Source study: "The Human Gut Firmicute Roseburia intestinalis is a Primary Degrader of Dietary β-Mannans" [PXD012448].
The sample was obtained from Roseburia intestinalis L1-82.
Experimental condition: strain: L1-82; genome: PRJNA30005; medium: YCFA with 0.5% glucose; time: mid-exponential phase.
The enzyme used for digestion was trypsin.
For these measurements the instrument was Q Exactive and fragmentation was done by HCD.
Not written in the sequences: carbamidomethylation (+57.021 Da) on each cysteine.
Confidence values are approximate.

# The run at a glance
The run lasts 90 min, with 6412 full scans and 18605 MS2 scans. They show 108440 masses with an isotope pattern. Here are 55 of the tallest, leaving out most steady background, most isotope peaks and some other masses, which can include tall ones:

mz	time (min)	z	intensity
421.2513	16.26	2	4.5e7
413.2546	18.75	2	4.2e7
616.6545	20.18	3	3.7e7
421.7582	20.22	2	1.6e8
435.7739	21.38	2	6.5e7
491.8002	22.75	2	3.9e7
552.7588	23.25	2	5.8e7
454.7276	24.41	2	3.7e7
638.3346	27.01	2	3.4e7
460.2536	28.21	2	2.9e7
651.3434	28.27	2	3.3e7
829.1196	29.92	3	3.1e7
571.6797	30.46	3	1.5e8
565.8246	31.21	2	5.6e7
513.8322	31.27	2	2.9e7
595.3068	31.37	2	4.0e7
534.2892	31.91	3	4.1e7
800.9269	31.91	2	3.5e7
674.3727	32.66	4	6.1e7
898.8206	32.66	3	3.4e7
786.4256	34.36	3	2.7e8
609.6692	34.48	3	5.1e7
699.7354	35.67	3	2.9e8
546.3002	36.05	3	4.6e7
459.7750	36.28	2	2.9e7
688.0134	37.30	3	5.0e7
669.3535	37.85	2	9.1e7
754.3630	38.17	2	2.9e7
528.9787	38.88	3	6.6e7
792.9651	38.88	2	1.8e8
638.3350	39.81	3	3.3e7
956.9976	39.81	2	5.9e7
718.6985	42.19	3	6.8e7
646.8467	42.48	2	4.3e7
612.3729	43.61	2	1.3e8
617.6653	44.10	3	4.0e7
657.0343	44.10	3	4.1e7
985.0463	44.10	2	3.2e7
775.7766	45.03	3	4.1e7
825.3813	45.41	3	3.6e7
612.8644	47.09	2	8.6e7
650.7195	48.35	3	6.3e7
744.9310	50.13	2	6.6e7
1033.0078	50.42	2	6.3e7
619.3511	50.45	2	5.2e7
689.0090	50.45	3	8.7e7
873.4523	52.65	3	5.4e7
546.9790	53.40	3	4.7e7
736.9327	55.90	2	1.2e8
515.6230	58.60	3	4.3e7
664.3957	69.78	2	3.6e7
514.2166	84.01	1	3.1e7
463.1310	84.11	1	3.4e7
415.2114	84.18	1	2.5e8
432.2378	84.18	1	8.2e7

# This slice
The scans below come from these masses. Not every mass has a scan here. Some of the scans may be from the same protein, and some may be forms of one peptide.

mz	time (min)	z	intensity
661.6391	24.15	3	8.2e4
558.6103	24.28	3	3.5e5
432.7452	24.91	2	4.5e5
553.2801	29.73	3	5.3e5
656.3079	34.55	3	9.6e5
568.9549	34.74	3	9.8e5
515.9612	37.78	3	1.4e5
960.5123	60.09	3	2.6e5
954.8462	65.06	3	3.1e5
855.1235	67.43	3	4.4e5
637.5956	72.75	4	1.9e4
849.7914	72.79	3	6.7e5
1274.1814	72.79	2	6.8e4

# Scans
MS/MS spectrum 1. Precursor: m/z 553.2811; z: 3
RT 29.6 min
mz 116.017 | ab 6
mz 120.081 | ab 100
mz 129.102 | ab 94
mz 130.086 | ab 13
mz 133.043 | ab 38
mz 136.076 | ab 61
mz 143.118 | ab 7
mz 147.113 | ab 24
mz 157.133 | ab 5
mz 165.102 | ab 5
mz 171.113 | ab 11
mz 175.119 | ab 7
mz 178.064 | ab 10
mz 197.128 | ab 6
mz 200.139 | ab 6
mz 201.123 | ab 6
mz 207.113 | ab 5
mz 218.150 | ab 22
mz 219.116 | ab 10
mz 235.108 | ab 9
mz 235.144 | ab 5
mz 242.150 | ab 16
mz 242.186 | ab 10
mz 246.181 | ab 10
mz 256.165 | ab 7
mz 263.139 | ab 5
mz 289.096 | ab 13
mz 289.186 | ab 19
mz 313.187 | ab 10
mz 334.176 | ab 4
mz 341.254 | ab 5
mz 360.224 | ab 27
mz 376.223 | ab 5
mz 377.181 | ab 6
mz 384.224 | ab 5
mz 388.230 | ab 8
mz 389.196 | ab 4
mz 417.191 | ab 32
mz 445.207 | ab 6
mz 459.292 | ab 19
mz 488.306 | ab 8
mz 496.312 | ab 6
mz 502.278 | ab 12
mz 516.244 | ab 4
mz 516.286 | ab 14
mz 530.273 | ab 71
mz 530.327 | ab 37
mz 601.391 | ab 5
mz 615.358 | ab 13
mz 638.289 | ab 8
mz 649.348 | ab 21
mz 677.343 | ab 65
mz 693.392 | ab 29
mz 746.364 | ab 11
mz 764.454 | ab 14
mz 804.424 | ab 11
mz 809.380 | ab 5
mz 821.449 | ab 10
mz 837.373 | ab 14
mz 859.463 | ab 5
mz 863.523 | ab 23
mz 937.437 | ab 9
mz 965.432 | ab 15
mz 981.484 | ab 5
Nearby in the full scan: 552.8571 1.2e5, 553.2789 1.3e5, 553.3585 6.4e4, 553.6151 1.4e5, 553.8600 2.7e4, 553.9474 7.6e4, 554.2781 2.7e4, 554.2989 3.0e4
Likeliest peptide: RMELFCQYAVAAAK
Chance of being right: 99%
From: 3-oxoacyl-[acyl-carrier-protein] synthase 2 (fabF, A0AAQ2Z629)
Ion assignments: 120.081 (imm F), 129.102 (y1-H2O), 130.086 (y1-NH3), 133.043 (imm C(cam)), 136.076 (imm Y), 143.118 (internal-AV-CO), 147.113 (y1), 171.113 (internal-AV), 200.139 (y2-H2O), 201.123 (y2-NH3), 207.113 (internal-YA-CO), 218.150 (y2), 235.108 (internal-YA), 242.150 (internal-AVA), 289.096 (internal-CQ), 289.186 (y3), 313.187 (internal-AVAA), 334.176 (internal-YAV), 360.224 (y4), 389.196 (a3), 417.191 (b3), 459.292 (y5), 502.278 (a4), 530.273 (b4), 530.327 (y6), 649.348 (a5), 677.343 (b5), 693.392 (y7), 804.424 (y8-NH3), 809.380 (a6), 821.449 (y8), 837.373 (b6), 937.437 (a7), 965.432 (b7), 981.484 (y9)

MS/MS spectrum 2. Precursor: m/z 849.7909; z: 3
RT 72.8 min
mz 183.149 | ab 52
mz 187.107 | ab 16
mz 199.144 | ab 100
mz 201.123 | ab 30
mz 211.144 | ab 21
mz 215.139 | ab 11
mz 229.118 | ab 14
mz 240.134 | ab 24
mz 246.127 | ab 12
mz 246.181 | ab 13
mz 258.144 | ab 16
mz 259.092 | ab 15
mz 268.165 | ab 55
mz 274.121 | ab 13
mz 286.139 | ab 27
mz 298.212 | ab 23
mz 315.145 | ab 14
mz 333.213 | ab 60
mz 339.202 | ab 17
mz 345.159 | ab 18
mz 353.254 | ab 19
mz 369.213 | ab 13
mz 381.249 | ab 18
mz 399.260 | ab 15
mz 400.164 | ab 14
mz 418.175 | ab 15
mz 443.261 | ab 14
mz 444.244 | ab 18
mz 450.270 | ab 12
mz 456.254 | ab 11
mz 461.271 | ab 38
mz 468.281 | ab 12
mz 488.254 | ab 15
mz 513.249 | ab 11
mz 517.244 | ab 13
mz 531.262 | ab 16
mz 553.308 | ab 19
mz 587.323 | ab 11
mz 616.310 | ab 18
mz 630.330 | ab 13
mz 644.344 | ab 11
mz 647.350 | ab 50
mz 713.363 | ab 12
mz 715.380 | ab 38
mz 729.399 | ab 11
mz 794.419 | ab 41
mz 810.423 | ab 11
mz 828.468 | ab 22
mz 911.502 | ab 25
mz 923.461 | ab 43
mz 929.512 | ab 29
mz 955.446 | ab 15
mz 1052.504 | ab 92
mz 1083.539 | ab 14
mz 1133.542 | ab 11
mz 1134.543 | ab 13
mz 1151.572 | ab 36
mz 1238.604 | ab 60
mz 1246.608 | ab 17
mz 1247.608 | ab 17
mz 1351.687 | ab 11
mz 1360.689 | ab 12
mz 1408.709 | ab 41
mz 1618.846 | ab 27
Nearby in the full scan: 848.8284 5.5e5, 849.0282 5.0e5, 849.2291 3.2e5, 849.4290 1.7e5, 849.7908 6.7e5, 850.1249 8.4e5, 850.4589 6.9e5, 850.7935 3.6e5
Likeliest peptide: VVVTGMGAITPIGLSVEEFWQSVK
Chance of being right: 99%
From: 3-oxoacyl-[acyl-carrier-protein] synthase 2 (fabF, A0AAQ2Z629)
Ion assignments: 183.149 (internal-PI-CO), 187.107 (internal-SV), 199.144 (b2), 201.123 (internal-VT), 211.144 (internal-PI), 215.139 (internal-IT), 229.118 (internal-VE), 240.134 (internal-VTG-H2O), 246.181 (y2), 258.144 (internal-VTG), 259.092 (internal-EE), 268.165 (internal-PIG), 298.212 (b3), 315.145 (internal-WQ), 333.213 (y3), 369.213 (internal-TPIG), 381.249 (b4-H2O), 399.260 (b4), 443.261 (y4-H2O), 444.244 (y4-NH3), 461.271 (y4), 468.281 (internal-PIGLS), 587.323 (b6), 630.330 (y5-NH3), 644.344 (b7), 647.350 (y5), 715.380 (b8), 794.419 (y6), 828.468 (b9), 911.502 (b10-H2O), 923.461 (y7), 929.512 (b10), 1052.504 (y8), 1134.543 (y9-NH3), 1151.572 (y9), 1238.604 (y10), 1351.687 (y11), 1408.709 (y12), 1618.846 (y14)
Probable second peptide in the scan: LGANHPM(+15.99)GPLELGDFIGLDICLAIMDVLYKETGDSKYR (5+, m/z 848.43): 553.308 (y4), 955.446 (y8), 1083.539 (y9), 1133.542 (b11), 1246.608 (y10)

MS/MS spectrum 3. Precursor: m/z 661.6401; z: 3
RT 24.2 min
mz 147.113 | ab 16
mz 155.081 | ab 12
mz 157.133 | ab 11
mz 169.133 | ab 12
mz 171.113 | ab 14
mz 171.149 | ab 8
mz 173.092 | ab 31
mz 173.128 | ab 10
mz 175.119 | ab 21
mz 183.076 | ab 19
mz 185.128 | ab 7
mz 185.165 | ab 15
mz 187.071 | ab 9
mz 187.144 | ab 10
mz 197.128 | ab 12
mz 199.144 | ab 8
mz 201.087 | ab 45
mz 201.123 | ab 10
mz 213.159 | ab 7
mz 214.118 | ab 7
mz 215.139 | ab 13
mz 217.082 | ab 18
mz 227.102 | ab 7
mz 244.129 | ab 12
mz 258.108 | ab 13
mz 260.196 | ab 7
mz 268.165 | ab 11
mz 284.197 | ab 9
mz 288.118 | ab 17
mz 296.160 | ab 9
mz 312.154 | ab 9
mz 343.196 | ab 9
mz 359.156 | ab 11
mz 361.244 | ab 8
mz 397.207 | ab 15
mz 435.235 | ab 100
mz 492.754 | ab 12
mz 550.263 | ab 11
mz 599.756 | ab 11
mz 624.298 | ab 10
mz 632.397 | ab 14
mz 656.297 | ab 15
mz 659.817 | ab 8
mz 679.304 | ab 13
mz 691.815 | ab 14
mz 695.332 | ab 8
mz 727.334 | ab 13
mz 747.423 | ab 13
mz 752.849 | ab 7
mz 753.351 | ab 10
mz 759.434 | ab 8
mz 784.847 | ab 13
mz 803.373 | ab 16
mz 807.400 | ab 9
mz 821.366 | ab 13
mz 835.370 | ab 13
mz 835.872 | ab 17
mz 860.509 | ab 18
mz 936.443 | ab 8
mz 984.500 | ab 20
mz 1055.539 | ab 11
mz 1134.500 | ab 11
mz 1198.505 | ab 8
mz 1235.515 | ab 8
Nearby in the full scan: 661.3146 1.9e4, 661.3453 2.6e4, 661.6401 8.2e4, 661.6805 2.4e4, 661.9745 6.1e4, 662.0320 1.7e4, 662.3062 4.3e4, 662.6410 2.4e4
Likeliest peptide: EAITDAALDM(+15.99)EKEDPYR
Chance of being right: 99%
From: 3-oxoacyl-[acyl-carrier-protein] synthase 2 (fabF, A0AAQ2Z629)
Ion assignments: 157.133 (internal-AI-CO), 173.092 (a2), 175.119 (y1), 183.076 (b2-H2O), 185.128 (internal-AI), 187.071 (internal-DA), 187.144 (internal-IT-CO), 197.128 (internal-IT-H2O), 201.087 (b2), 215.139 (internal-IT), 217.082 (internal-TD), 258.108 (internal-DAA), 288.118 (internal-TDA), 296.160 (b3-H2O), 359.156 (internal-TDAA), 397.207 (b4-H2O), 435.235 (y3), 550.263 (y4), 599.756 (y9(2+)), 624.298 (y10-CH4SO(2+)), 656.297 (y10(2+)), 659.817 (y11-CH4SO(2+)), 679.304 (y5), 691.815 (y11(2+)), 695.332 (y12-CH4SO(2+)), 727.334 (y12(2+)), 752.849 (y13-CH4SO(2+)), 753.351 (y13-CH4SO(2+) iso1), 784.847 (y13(2+)), 803.373 (y14-CH4SO(2+)), 807.400 (y6), 835.370 (y14(2+)), 835.872 (y14(2+) iso1), 936.443 (y7), 1134.500 (y9-CH4SO), 1198.505 (y9)

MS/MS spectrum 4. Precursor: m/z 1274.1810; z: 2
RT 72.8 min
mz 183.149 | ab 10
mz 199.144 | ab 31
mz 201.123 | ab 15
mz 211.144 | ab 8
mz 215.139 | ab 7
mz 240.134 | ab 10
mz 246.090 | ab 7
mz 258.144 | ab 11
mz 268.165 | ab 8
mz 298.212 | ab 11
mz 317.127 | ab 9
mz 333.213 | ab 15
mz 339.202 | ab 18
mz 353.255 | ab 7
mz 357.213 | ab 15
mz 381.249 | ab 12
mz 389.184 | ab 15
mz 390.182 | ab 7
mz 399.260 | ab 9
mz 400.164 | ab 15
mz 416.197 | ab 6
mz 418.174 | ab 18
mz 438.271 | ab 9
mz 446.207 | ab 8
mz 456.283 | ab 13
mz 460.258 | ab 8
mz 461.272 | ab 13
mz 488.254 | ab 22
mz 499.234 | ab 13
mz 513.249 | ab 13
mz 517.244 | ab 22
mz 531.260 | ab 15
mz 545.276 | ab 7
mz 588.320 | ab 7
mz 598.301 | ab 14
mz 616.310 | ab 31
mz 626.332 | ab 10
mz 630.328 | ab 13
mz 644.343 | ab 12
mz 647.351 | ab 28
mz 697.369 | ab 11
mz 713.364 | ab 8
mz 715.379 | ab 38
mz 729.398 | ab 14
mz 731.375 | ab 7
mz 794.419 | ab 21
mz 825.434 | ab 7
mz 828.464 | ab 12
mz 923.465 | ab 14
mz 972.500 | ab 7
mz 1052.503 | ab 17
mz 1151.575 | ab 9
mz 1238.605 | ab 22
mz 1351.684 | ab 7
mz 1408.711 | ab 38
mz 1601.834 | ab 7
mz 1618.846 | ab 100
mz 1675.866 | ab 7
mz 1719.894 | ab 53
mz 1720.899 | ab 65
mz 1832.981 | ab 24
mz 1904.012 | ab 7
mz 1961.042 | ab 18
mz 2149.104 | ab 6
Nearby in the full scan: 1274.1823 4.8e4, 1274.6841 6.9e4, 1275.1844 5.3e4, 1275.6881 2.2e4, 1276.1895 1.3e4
Same neutral mass as scan 2, at another charge and at about the same time. Shared peaks include that scan's y6, y7, y8, y9, y10, y11, y12 and y14.
Likeliest peptide: VVVTGMGAITPIGLSVEEFWQSVK
Chance of being right: 99%
From: 3-oxoacyl-[acyl-carrier-protein] synthase 2 (fabF, A0AAQ2Z629)
Ion assignments: 183.149 (internal-PI-CO), 199.144 (b2), 201.123 (internal-VT), 211.144 (internal-PI), 215.139 (internal-IT), 240.134 (internal-VTG-H2O), 246.090 (internal-GMG), 258.144 (internal-VTG), 268.165 (internal-PIG), 298.212 (b3), 317.127 (internal-GMGA), 333.213 (y3), 357.213 (internal-VVTG), 381.249 (b4-H2O), 389.184 (internal-VTGM), 399.260 (b4), 438.271 (b5-H2O), 456.283 (b5), 461.272 (y4), 626.332 (b7-H2O), 630.328 (y5-NH3), 644.343 (b7), 647.351 (y5), 697.369 (b8-H2O), 715.379 (b8), 794.419 (y6), 828.464 (b9), 923.465 (y7), 972.500 (y18-NH3(2+)), 1052.503 (y8), 1151.575 (y9), 1238.605 (y10), 1351.684 (y11), 1408.711 (y12), 1601.834 (y14-NH3), 1618.846 (y14), 1719.894 (y15), 1720.899 (y15 iso1), 1832.981 (y16), 1904.012 (y17), 1961.042 (y18), 2149.104 (y20)

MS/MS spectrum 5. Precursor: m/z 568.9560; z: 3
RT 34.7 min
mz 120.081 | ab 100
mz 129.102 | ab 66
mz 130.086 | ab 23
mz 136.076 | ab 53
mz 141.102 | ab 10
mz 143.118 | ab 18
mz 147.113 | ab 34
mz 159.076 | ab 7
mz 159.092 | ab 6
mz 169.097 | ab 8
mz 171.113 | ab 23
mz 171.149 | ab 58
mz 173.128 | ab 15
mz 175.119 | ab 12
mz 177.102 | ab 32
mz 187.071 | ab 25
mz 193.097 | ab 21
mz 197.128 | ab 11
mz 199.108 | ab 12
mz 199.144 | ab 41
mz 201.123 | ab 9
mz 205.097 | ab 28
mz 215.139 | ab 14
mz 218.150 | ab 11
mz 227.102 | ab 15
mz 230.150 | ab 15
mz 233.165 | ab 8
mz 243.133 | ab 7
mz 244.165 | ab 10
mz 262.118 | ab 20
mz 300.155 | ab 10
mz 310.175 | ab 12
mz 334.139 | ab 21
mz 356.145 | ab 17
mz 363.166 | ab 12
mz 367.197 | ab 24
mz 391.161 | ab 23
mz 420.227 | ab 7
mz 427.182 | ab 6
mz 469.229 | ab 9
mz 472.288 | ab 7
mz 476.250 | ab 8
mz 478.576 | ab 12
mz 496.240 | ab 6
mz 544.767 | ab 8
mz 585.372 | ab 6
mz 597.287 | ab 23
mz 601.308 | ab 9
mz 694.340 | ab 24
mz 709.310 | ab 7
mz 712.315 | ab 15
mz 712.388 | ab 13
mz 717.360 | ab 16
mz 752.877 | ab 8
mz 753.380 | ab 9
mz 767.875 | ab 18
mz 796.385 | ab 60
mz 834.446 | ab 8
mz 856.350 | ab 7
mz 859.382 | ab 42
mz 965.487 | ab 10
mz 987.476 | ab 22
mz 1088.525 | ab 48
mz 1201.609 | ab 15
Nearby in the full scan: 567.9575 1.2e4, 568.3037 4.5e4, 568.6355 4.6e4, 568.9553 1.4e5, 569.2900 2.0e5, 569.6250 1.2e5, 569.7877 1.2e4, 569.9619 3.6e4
Likeliest peptide: IGFGEITKFDTEGYK
Chance of being right: 99%
From: 3-oxoacyl-[acyl-carrier-protein] synthase 2 (fabF, A0AAQ2Z629)
Ion assignments: 120.081 (imm F), 129.102 (y1-H2O), 130.086 (y1-NH3), 136.076 (imm Y), 143.118 (a2), 147.113 (y1), 159.076 (internal-GE-CO), 171.113 (b2), 177.102 (internal-GF-CO), 187.071 (internal-GE), 197.128 (internal-IT-H2O), 205.097 (internal-GF), 215.139 (internal-IT), 230.150 (internal-TK), 243.133 (internal-EI), 262.118 (internal-GFG), 300.155 (internal-GEI), 310.175 (y2), 334.139 (internal-FGE), 367.197 (y3), 391.161 (internal-GFGE), 496.240 (y4), 544.767 (y9(2+)), 597.287 (y5), 601.308 (y10(2+)), 694.340 (y12(2+)), 712.315 (y6), 767.875 (y13(2+)), 796.385 (y14(2+)), 859.382 (y7), 987.476 (y8), 1088.525 (y9), 1201.609 (y10)

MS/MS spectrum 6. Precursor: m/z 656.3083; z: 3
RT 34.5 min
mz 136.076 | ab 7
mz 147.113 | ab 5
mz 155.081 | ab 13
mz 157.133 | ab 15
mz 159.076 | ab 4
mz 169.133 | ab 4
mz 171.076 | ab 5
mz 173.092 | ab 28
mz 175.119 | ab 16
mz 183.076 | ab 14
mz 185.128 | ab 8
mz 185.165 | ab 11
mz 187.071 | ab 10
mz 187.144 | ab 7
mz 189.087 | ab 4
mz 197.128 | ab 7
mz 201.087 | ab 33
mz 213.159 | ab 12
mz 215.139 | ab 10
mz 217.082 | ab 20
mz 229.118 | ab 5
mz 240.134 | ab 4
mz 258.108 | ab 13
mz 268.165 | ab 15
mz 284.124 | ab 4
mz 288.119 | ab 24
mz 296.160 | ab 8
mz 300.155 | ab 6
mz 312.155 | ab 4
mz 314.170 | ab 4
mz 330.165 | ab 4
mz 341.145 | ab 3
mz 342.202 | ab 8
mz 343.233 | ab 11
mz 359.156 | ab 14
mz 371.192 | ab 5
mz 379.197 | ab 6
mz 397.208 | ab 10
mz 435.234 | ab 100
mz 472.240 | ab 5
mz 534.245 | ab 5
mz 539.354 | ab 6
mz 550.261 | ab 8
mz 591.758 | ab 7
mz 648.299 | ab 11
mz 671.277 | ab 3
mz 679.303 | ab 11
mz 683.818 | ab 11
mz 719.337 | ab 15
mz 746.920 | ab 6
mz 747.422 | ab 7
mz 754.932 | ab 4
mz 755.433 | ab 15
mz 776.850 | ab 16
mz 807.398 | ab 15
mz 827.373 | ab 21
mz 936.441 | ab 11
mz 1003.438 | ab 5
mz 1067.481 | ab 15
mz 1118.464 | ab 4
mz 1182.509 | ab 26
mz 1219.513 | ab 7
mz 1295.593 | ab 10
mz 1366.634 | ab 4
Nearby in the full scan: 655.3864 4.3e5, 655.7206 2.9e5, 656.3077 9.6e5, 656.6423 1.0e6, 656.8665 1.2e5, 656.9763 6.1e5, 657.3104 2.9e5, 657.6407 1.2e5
Relative to scan 3, this peptide measures about 16.00 Da lighter. Shared peaks include scan 3's b2, y1, y3, y4, y5, y6 and y7. Shifted by that mass, divided by the ion's charge: scan 3's y9 to 1182.509, y9(2+) to 591.758, y10(2+) to 648.299, y11(2+) to 683.818, y12(2+) to 719.337.
Likeliest peptide: EAITDAALDMEKEDPYR
Chance of being right: 99%
From: 3-oxoacyl-[acyl-carrier-protein] synthase 2 (fabF, A0AAQ2Z629)
Ion assignments: 136.076 (imm Y), 157.133 (internal-AI-CO), 159.076 (internal-DA-CO), 173.092 (a2), 175.119 (y1), 183.076 (b2-H2O), 185.128 (internal-AI), 187.071 (internal-DA), 187.144 (internal-IT-CO), 189.087 (internal-TD-CO), 197.128 (internal-IT-H2O), 201.087 (b2), 215.139 (internal-IT), 217.082 (internal-TD), 229.118 (internal-LD), 258.108 (internal-DAA), 288.119 (internal-TDA), 296.160 (b3-H2O), 300.155 (internal-ALD), 312.155 (internal-ITD-H2O), 314.170 (b3), 330.165 (internal-ITD), 359.156 (internal-TDAA), 371.192 (internal-DAAL), 397.208 (b4-H2O), 435.234 (y3), 534.245 (y8(2+)), 550.261 (y4), 591.758 (y9(2+)), 648.299 (y10(2+)), 679.303 (y5), 683.818 (y11(2+)), 719.337 (y12(2+)), 776.850 (y13(2+)), 807.398 (y6), 827.373 (y14(2+)), 936.441 (y7), 1067.481 (y8), 1182.509 (y9), 1295.593 (y10), 1366.634 (y11)

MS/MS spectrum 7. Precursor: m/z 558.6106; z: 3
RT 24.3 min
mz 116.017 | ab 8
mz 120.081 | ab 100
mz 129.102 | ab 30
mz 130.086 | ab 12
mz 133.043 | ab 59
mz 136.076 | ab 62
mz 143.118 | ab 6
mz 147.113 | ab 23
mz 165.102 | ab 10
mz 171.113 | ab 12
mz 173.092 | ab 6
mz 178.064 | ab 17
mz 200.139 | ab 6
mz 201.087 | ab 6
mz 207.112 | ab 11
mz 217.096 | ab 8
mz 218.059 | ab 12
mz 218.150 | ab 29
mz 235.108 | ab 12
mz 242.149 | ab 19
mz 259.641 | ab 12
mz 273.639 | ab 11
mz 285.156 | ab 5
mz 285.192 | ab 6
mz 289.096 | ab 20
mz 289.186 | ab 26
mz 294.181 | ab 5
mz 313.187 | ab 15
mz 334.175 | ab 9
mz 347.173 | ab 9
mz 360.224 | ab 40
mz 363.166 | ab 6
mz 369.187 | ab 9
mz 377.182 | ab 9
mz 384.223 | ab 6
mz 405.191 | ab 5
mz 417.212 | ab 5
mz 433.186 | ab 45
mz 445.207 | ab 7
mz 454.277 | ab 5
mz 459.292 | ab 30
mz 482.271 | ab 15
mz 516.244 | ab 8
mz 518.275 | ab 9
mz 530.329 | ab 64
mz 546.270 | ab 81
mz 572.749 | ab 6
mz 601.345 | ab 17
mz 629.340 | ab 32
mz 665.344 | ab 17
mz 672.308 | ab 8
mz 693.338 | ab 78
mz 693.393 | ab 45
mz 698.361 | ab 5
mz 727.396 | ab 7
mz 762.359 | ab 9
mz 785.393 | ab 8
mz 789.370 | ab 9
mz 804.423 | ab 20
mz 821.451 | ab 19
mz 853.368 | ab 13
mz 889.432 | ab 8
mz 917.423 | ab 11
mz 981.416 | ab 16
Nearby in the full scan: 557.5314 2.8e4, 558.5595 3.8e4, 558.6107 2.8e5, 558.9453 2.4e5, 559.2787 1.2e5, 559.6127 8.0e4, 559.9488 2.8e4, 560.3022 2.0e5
Against scan 1, this peptide measures about 15.99 Da heavier. The peaks in common include scan 1's y1, y2, y3, y4, y5, y6, y7 and y8. Moved by the same mass: that scan's b3 to 433.186, b4 to 546.270, b5 to 693.338, b6 to 853.368.
Likeliest peptide: RM(+15.99)ELFCQYAVAAAK
Chance of being right: 99%
From: 3-oxoacyl-[acyl-carrier-protein] synthase 2 (fabF, A0AAQ2Z629)
Ion assignments: 120.081 (imm F), 129.102 (y1-H2O), 130.086 (y1-NH3), 133.043 (imm C(cam)), 136.076 (imm Y), 143.118 (internal-AV-CO), 147.113 (y1), 171.113 (internal-AV), 200.139 (y2-H2O), 207.112 (internal-YA-CO), 217.096 (b3(2+)), 218.150 (y2), 235.108 (internal-YA), 242.149 (internal-AVA), 273.639 (b4(2+)), 289.096 (internal-CQ), 289.186 (y3), 313.187 (internal-AVAA), 334.175 (internal-YAV), 347.173 (b5(2+)), 360.224 (y4), 363.166 (internal-QYA), 369.187 (b3-CH4SO), 405.191 (a3), 433.186 (b3), 459.292 (y5), 482.271 (b4-CH4SO), 518.275 (a4), 530.329 (y6), 546.270 (b4), 572.749 (b8(2+)), 629.340 (b5-CH4SO), 665.344 (a5), 693.338 (b5), 693.393 (y7), 789.370 (b6-CH4SO), 804.423 (y8-NH3), 821.451 (y8), 853.368 (b6), 917.423 (b7-CH4SO)

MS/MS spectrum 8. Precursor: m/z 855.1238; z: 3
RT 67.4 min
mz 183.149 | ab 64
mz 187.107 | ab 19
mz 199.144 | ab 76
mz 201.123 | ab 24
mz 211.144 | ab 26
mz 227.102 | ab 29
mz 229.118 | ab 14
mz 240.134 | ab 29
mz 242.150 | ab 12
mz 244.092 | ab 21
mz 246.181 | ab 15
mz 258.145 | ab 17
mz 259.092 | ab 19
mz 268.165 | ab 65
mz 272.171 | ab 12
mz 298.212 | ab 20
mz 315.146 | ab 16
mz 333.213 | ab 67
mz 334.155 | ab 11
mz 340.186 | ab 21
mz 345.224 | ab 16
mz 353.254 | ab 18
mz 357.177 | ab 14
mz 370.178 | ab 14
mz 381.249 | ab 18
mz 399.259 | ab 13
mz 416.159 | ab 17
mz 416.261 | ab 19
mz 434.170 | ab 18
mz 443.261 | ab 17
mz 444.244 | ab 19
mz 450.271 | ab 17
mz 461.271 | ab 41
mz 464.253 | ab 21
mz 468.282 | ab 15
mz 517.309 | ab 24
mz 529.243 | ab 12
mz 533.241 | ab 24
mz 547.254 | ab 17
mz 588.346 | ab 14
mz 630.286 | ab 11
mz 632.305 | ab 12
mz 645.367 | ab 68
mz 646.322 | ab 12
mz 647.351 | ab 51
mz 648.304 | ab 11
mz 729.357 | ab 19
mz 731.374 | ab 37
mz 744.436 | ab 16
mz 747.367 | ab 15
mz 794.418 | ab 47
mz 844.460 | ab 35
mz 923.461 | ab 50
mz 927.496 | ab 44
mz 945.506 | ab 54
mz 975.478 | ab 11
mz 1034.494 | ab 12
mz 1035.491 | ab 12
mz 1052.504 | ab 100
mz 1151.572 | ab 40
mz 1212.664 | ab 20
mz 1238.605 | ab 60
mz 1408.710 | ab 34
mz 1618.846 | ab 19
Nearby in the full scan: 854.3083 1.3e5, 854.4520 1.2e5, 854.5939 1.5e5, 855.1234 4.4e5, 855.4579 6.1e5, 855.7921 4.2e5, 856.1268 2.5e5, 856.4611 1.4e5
Against scan 2, this peptide measures about 16.00 Da heavier. Recurring here: that scan's y5, y6, y7, y8, y9, y10, y12 and y14. Shifted by that mass: scan 2's b8 to 731.374, b9 to 844.460, b10 to 945.506.
Likeliest peptide: VVVTGM(+15.99)GAITPIGLSVEEFWQSVK
Chance of being right: 99%
From: 3-oxoacyl-[acyl-carrier-protein] synthase 2 (fabF, A0AAQ2Z629)
Ion assignments: 183.149 (internal-PI-CO), 187.107 (internal-SV), 199.144 (b2), 201.123 (internal-VT), 211.144 (internal-PI), 229.118 (internal-VE), 240.134 (internal-VTG-H2O), 242.150 (internal-GAI), 246.181 (y2), 258.145 (internal-VTG), 259.092 (internal-EE), 268.165 (internal-PIG), 298.212 (b3), 315.146 (internal-WQ), 333.213 (y3), 334.155 (internal-FW), 381.249 (b4-H2O), 399.259 (b4), 443.261 (y4-H2O), 444.244 (y4-NH3), 461.271 (y4), 468.282 (internal-PIGLS), 647.351 (y5), 731.374 (b8), 794.418 (y6), 844.460 (b9), 923.461 (y7), 927.496 (b10-H2O), 945.506 (b10), 1034.494 (y8-H2O), 1035.491 (y8-H2O iso1), 1052.504 (y8), 1151.572 (y9), 1212.664 (b13), 1238.605 (y10), 1408.710 (y12), 1618.846 (y14)

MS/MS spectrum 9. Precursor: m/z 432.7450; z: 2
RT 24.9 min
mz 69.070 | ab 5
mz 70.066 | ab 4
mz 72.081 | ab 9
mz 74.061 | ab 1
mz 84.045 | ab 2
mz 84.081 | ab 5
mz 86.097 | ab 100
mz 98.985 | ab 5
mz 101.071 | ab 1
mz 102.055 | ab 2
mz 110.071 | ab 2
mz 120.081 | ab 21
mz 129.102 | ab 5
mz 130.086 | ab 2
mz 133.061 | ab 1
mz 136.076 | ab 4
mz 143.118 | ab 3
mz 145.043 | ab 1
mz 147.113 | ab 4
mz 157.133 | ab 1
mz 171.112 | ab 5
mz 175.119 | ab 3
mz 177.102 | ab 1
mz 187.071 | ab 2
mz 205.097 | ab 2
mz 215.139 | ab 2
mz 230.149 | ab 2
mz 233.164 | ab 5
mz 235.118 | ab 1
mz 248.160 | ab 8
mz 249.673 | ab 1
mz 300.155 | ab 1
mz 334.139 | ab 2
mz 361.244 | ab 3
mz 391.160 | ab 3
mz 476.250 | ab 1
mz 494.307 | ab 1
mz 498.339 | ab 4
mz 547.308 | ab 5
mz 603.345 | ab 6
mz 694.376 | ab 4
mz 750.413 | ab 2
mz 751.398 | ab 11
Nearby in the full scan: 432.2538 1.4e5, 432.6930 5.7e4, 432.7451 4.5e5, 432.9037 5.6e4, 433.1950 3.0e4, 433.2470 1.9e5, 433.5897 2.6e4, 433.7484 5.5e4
Against scan 5, the neutral mass is about 840.37 Da lighter. The peaks in common include that scan's b2 and y1. Moved by the same mass: scan 5's y9 to 248.160 (y2 here), y10 to 361.244 (y3 here).
Likeliest peptide: IGFGEITK
Chance of being right: 99%
From: 3-oxoacyl-[acyl-carrier-protein] synthase 2 (fabF, A0AAQ2Z629)
Ion assignments: 74.061 (imm T), 84.045 (imm E-H2O), 84.081 (imm K-NH3), 86.097 (imm L/I), 102.055 (imm E), 120.081 (imm F), 129.102 (y1-H2O), 130.086 (y1-NH3), 143.118 (a2), 147.113 (y1), 171.112 (b2), 177.102 (internal-GF-CO), 187.071 (internal-GE), 205.097 (internal-GF), 215.139 (internal-IT), 230.149 (y2-H2O), 248.160 (y2), 300.155 (internal-GEI), 334.139 (internal-FGE), 361.244 (y3), 391.160 (internal-GFGE), 547.308 (y5), 694.376 (y6), 751.398 (y7)

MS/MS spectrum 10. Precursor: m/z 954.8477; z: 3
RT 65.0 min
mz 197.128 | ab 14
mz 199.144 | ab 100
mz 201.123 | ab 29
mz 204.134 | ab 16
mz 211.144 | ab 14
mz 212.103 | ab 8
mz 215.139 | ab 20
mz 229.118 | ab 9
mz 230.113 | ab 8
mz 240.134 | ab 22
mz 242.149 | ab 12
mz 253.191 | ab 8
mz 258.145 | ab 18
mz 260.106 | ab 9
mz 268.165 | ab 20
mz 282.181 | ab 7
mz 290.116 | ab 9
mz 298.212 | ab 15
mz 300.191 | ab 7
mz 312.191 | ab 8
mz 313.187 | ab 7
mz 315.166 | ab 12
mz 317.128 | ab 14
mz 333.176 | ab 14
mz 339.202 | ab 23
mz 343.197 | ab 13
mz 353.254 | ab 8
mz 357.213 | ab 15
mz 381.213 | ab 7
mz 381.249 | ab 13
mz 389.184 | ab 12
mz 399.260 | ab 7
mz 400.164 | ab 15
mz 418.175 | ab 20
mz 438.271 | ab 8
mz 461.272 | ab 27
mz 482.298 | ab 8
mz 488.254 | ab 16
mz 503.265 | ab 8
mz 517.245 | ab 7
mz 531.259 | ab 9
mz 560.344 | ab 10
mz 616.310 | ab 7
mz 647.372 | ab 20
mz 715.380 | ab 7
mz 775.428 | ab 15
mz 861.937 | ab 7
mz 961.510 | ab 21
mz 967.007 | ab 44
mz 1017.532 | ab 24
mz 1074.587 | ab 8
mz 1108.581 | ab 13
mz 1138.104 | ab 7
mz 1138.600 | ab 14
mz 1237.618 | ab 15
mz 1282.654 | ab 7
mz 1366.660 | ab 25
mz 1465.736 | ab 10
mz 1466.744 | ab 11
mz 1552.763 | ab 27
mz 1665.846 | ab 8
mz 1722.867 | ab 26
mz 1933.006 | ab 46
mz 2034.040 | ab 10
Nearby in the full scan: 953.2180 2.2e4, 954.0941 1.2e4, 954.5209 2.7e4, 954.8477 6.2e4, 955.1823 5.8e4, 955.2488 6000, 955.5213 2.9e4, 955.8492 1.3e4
Likeliest peptide: VVVTGMGAITPIGLSVEEFWQSVKEGK as its M+1 isotope
Chance of being right: 99%
From: 3-oxoacyl-[acyl-carrier-protein] synthase 2 (fabF, A0AAQ2Z629)
Ion assignments: 197.128 (internal-IT-H2O), 199.144 (b2), 201.123 (internal-VT), 204.134 (y2), 211.144 (internal-PI), 215.139 (internal-IT), 229.118 (internal-VE), 240.134 (internal-KE-H2O), 242.149 (internal-GAI), 258.145 (internal-KE), 260.106 (internal-MGA), 268.165 (internal-PIG), 282.181 (internal-VVT-H2O), 290.116 (internal-TGM), 298.212 (b3), 300.191 (internal-VVT), 312.191 (internal-ITP), 315.166 (y3-H2O), 317.128 (internal-GMGA), 333.176 (y3), 339.202 (internal-VKE-H2O), 343.197 (internal-GAIT), 357.213 (internal-VKE), 381.249 (b4-H2O), 389.184 (internal-VTGM), 399.260 (b4), 438.271 (b5-H2O), 461.272 (y4), 560.344 (y5), 647.372 (y6), 715.380 (b8), 775.428 (y7), 861.937 (y15(2+)), 961.510 (y8), 967.007 (y17(2+)), 1017.532 (y18(2+)), 1108.581 (y9), 1138.104 (y21(2+)), 1138.600 (y21(2+) iso1), 1237.618 (y10), 1282.654 (y24(2+)), 1366.660 (y11), 1465.736 (y12), 1466.744 (y12 iso1), 1552.763 (y13), 1665.846 (y14), 1722.867 (y15), 1933.006 (y17), 2034.040 (y18)

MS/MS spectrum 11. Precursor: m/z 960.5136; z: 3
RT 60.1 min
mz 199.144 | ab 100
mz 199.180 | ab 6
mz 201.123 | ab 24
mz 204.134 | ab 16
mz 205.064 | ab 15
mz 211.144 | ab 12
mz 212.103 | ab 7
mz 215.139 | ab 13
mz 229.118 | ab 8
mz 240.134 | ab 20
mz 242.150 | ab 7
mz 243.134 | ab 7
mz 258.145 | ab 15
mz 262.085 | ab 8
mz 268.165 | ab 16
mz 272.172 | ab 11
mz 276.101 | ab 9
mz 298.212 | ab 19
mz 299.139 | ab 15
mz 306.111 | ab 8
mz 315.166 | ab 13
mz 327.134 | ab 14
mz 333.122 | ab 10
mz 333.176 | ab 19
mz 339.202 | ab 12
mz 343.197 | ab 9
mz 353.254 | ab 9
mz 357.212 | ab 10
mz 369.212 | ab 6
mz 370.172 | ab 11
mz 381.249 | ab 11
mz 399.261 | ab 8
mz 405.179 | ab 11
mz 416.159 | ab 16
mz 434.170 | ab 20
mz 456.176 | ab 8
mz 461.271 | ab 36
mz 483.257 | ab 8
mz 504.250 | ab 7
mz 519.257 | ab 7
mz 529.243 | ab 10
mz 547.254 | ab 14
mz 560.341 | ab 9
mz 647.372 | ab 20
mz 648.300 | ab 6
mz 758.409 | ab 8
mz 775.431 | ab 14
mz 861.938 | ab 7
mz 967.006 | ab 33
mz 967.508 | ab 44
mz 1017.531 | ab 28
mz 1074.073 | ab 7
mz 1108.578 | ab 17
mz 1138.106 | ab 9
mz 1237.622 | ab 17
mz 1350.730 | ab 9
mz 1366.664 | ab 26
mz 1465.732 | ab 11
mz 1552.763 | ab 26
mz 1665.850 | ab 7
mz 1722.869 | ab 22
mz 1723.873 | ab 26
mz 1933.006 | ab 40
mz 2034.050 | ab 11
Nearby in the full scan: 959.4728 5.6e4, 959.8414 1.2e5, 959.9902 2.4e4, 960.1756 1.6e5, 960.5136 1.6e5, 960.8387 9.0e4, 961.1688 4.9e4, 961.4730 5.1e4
Likeliest peptide: VVVTGM(+15.99)GAITPIGLSVEEFWQSVKEGK as its M+2 isotope
Chance of being right: 99%
From: 3-oxoacyl-[acyl-carrier-protein] synthase 2 (fabF, A0AAQ2Z629)
Ion assignments: 199.144 (b2), 201.123 (internal-VT), 204.134 (y2), 205.064 (internal-GM(+15.99)), 211.144 (internal-PI), 215.139 (internal-IT), 229.118 (internal-VE), 240.134 (internal-KE-H2O), 242.150 (internal-GAI), 258.145 (internal-KE), 262.085 (internal-GM(+15.99)G), 268.165 (internal-PIG), 276.101 (internal-M(+15.99)GA), 298.212 (b3), 306.111 (internal-TGM(+15.99)), 315.166 (y3-H2O), 333.122 (internal-GM(+15.99)GA), 333.176 (y3), 339.202 (internal-VKE-H2O), 343.197 (internal-GAIT), 357.212 (internal-VKE), 369.212 (internal-TPIG), 381.249 (b4-H2O), 399.261 (b4), 405.179 (internal-VTGM(+15.99)), 461.271 (y4), 560.341 (y5), 647.372 (y6), 758.409 (y7-NH3), 775.431 (y7), 861.938 (y15(2+)), 967.006 (y17(2+)), 967.508 (y17(2+) iso1), 1017.531 (y18(2+)), 1074.073 (y19(2+)), 1108.578 (y9), 1138.106 (y21(2+)), 1237.622 (y10), 1366.664 (y11), 1465.732 (y12), 1552.763 (y13), 1665.850 (y14), 1722.869 (y15), 1723.873 (y15 iso1), 1933.006 (y17), 2034.050 (y18)

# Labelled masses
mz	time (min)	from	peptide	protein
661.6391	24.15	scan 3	EAITDAALDM(+15.99)EKEDPYR	fabF
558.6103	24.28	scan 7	RM(+15.99)ELFCQYAVAAAK	fabF
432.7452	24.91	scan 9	IGFGEITK	fabF
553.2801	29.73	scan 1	RMELFCQYAVAAAK	fabF
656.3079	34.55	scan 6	EAITDAALDMEKEDPYR	fabF
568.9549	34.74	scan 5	IGFGEITKFDTEGYK	fabF
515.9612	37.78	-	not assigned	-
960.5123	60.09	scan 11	VVVTGM(+15.99)GAITPIGLSVEEFWQSVKEGK as its M+2 isotope	fabF
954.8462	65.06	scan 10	VVVTGMGAITPIGLSVEEFWQSVKEGK as its M+1 isotope	fabF
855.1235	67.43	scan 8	VVVTGM(+15.99)GAITPIGLSVEEFWQSVK	fabF
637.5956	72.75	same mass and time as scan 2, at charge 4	VVVTGMGAITPIGLSVEEFWQSVK	fabF
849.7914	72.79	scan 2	VVVTGMGAITPIGLSVEEFWQSVK	fabF
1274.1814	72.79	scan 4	VVVTGMGAITPIGLSVEEFWQSVK	fabF

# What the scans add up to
- Scans 1, 2, 3, 4, 5, 6, 7, 8, 9, 10 and 11: 6 peptides of 3-oxoacyl-[acyl-carrier-protein] synthase 2 (fabF, A0AAQ2Z629). These scans cover residues 5-46 and 69-99 of its 411 residues.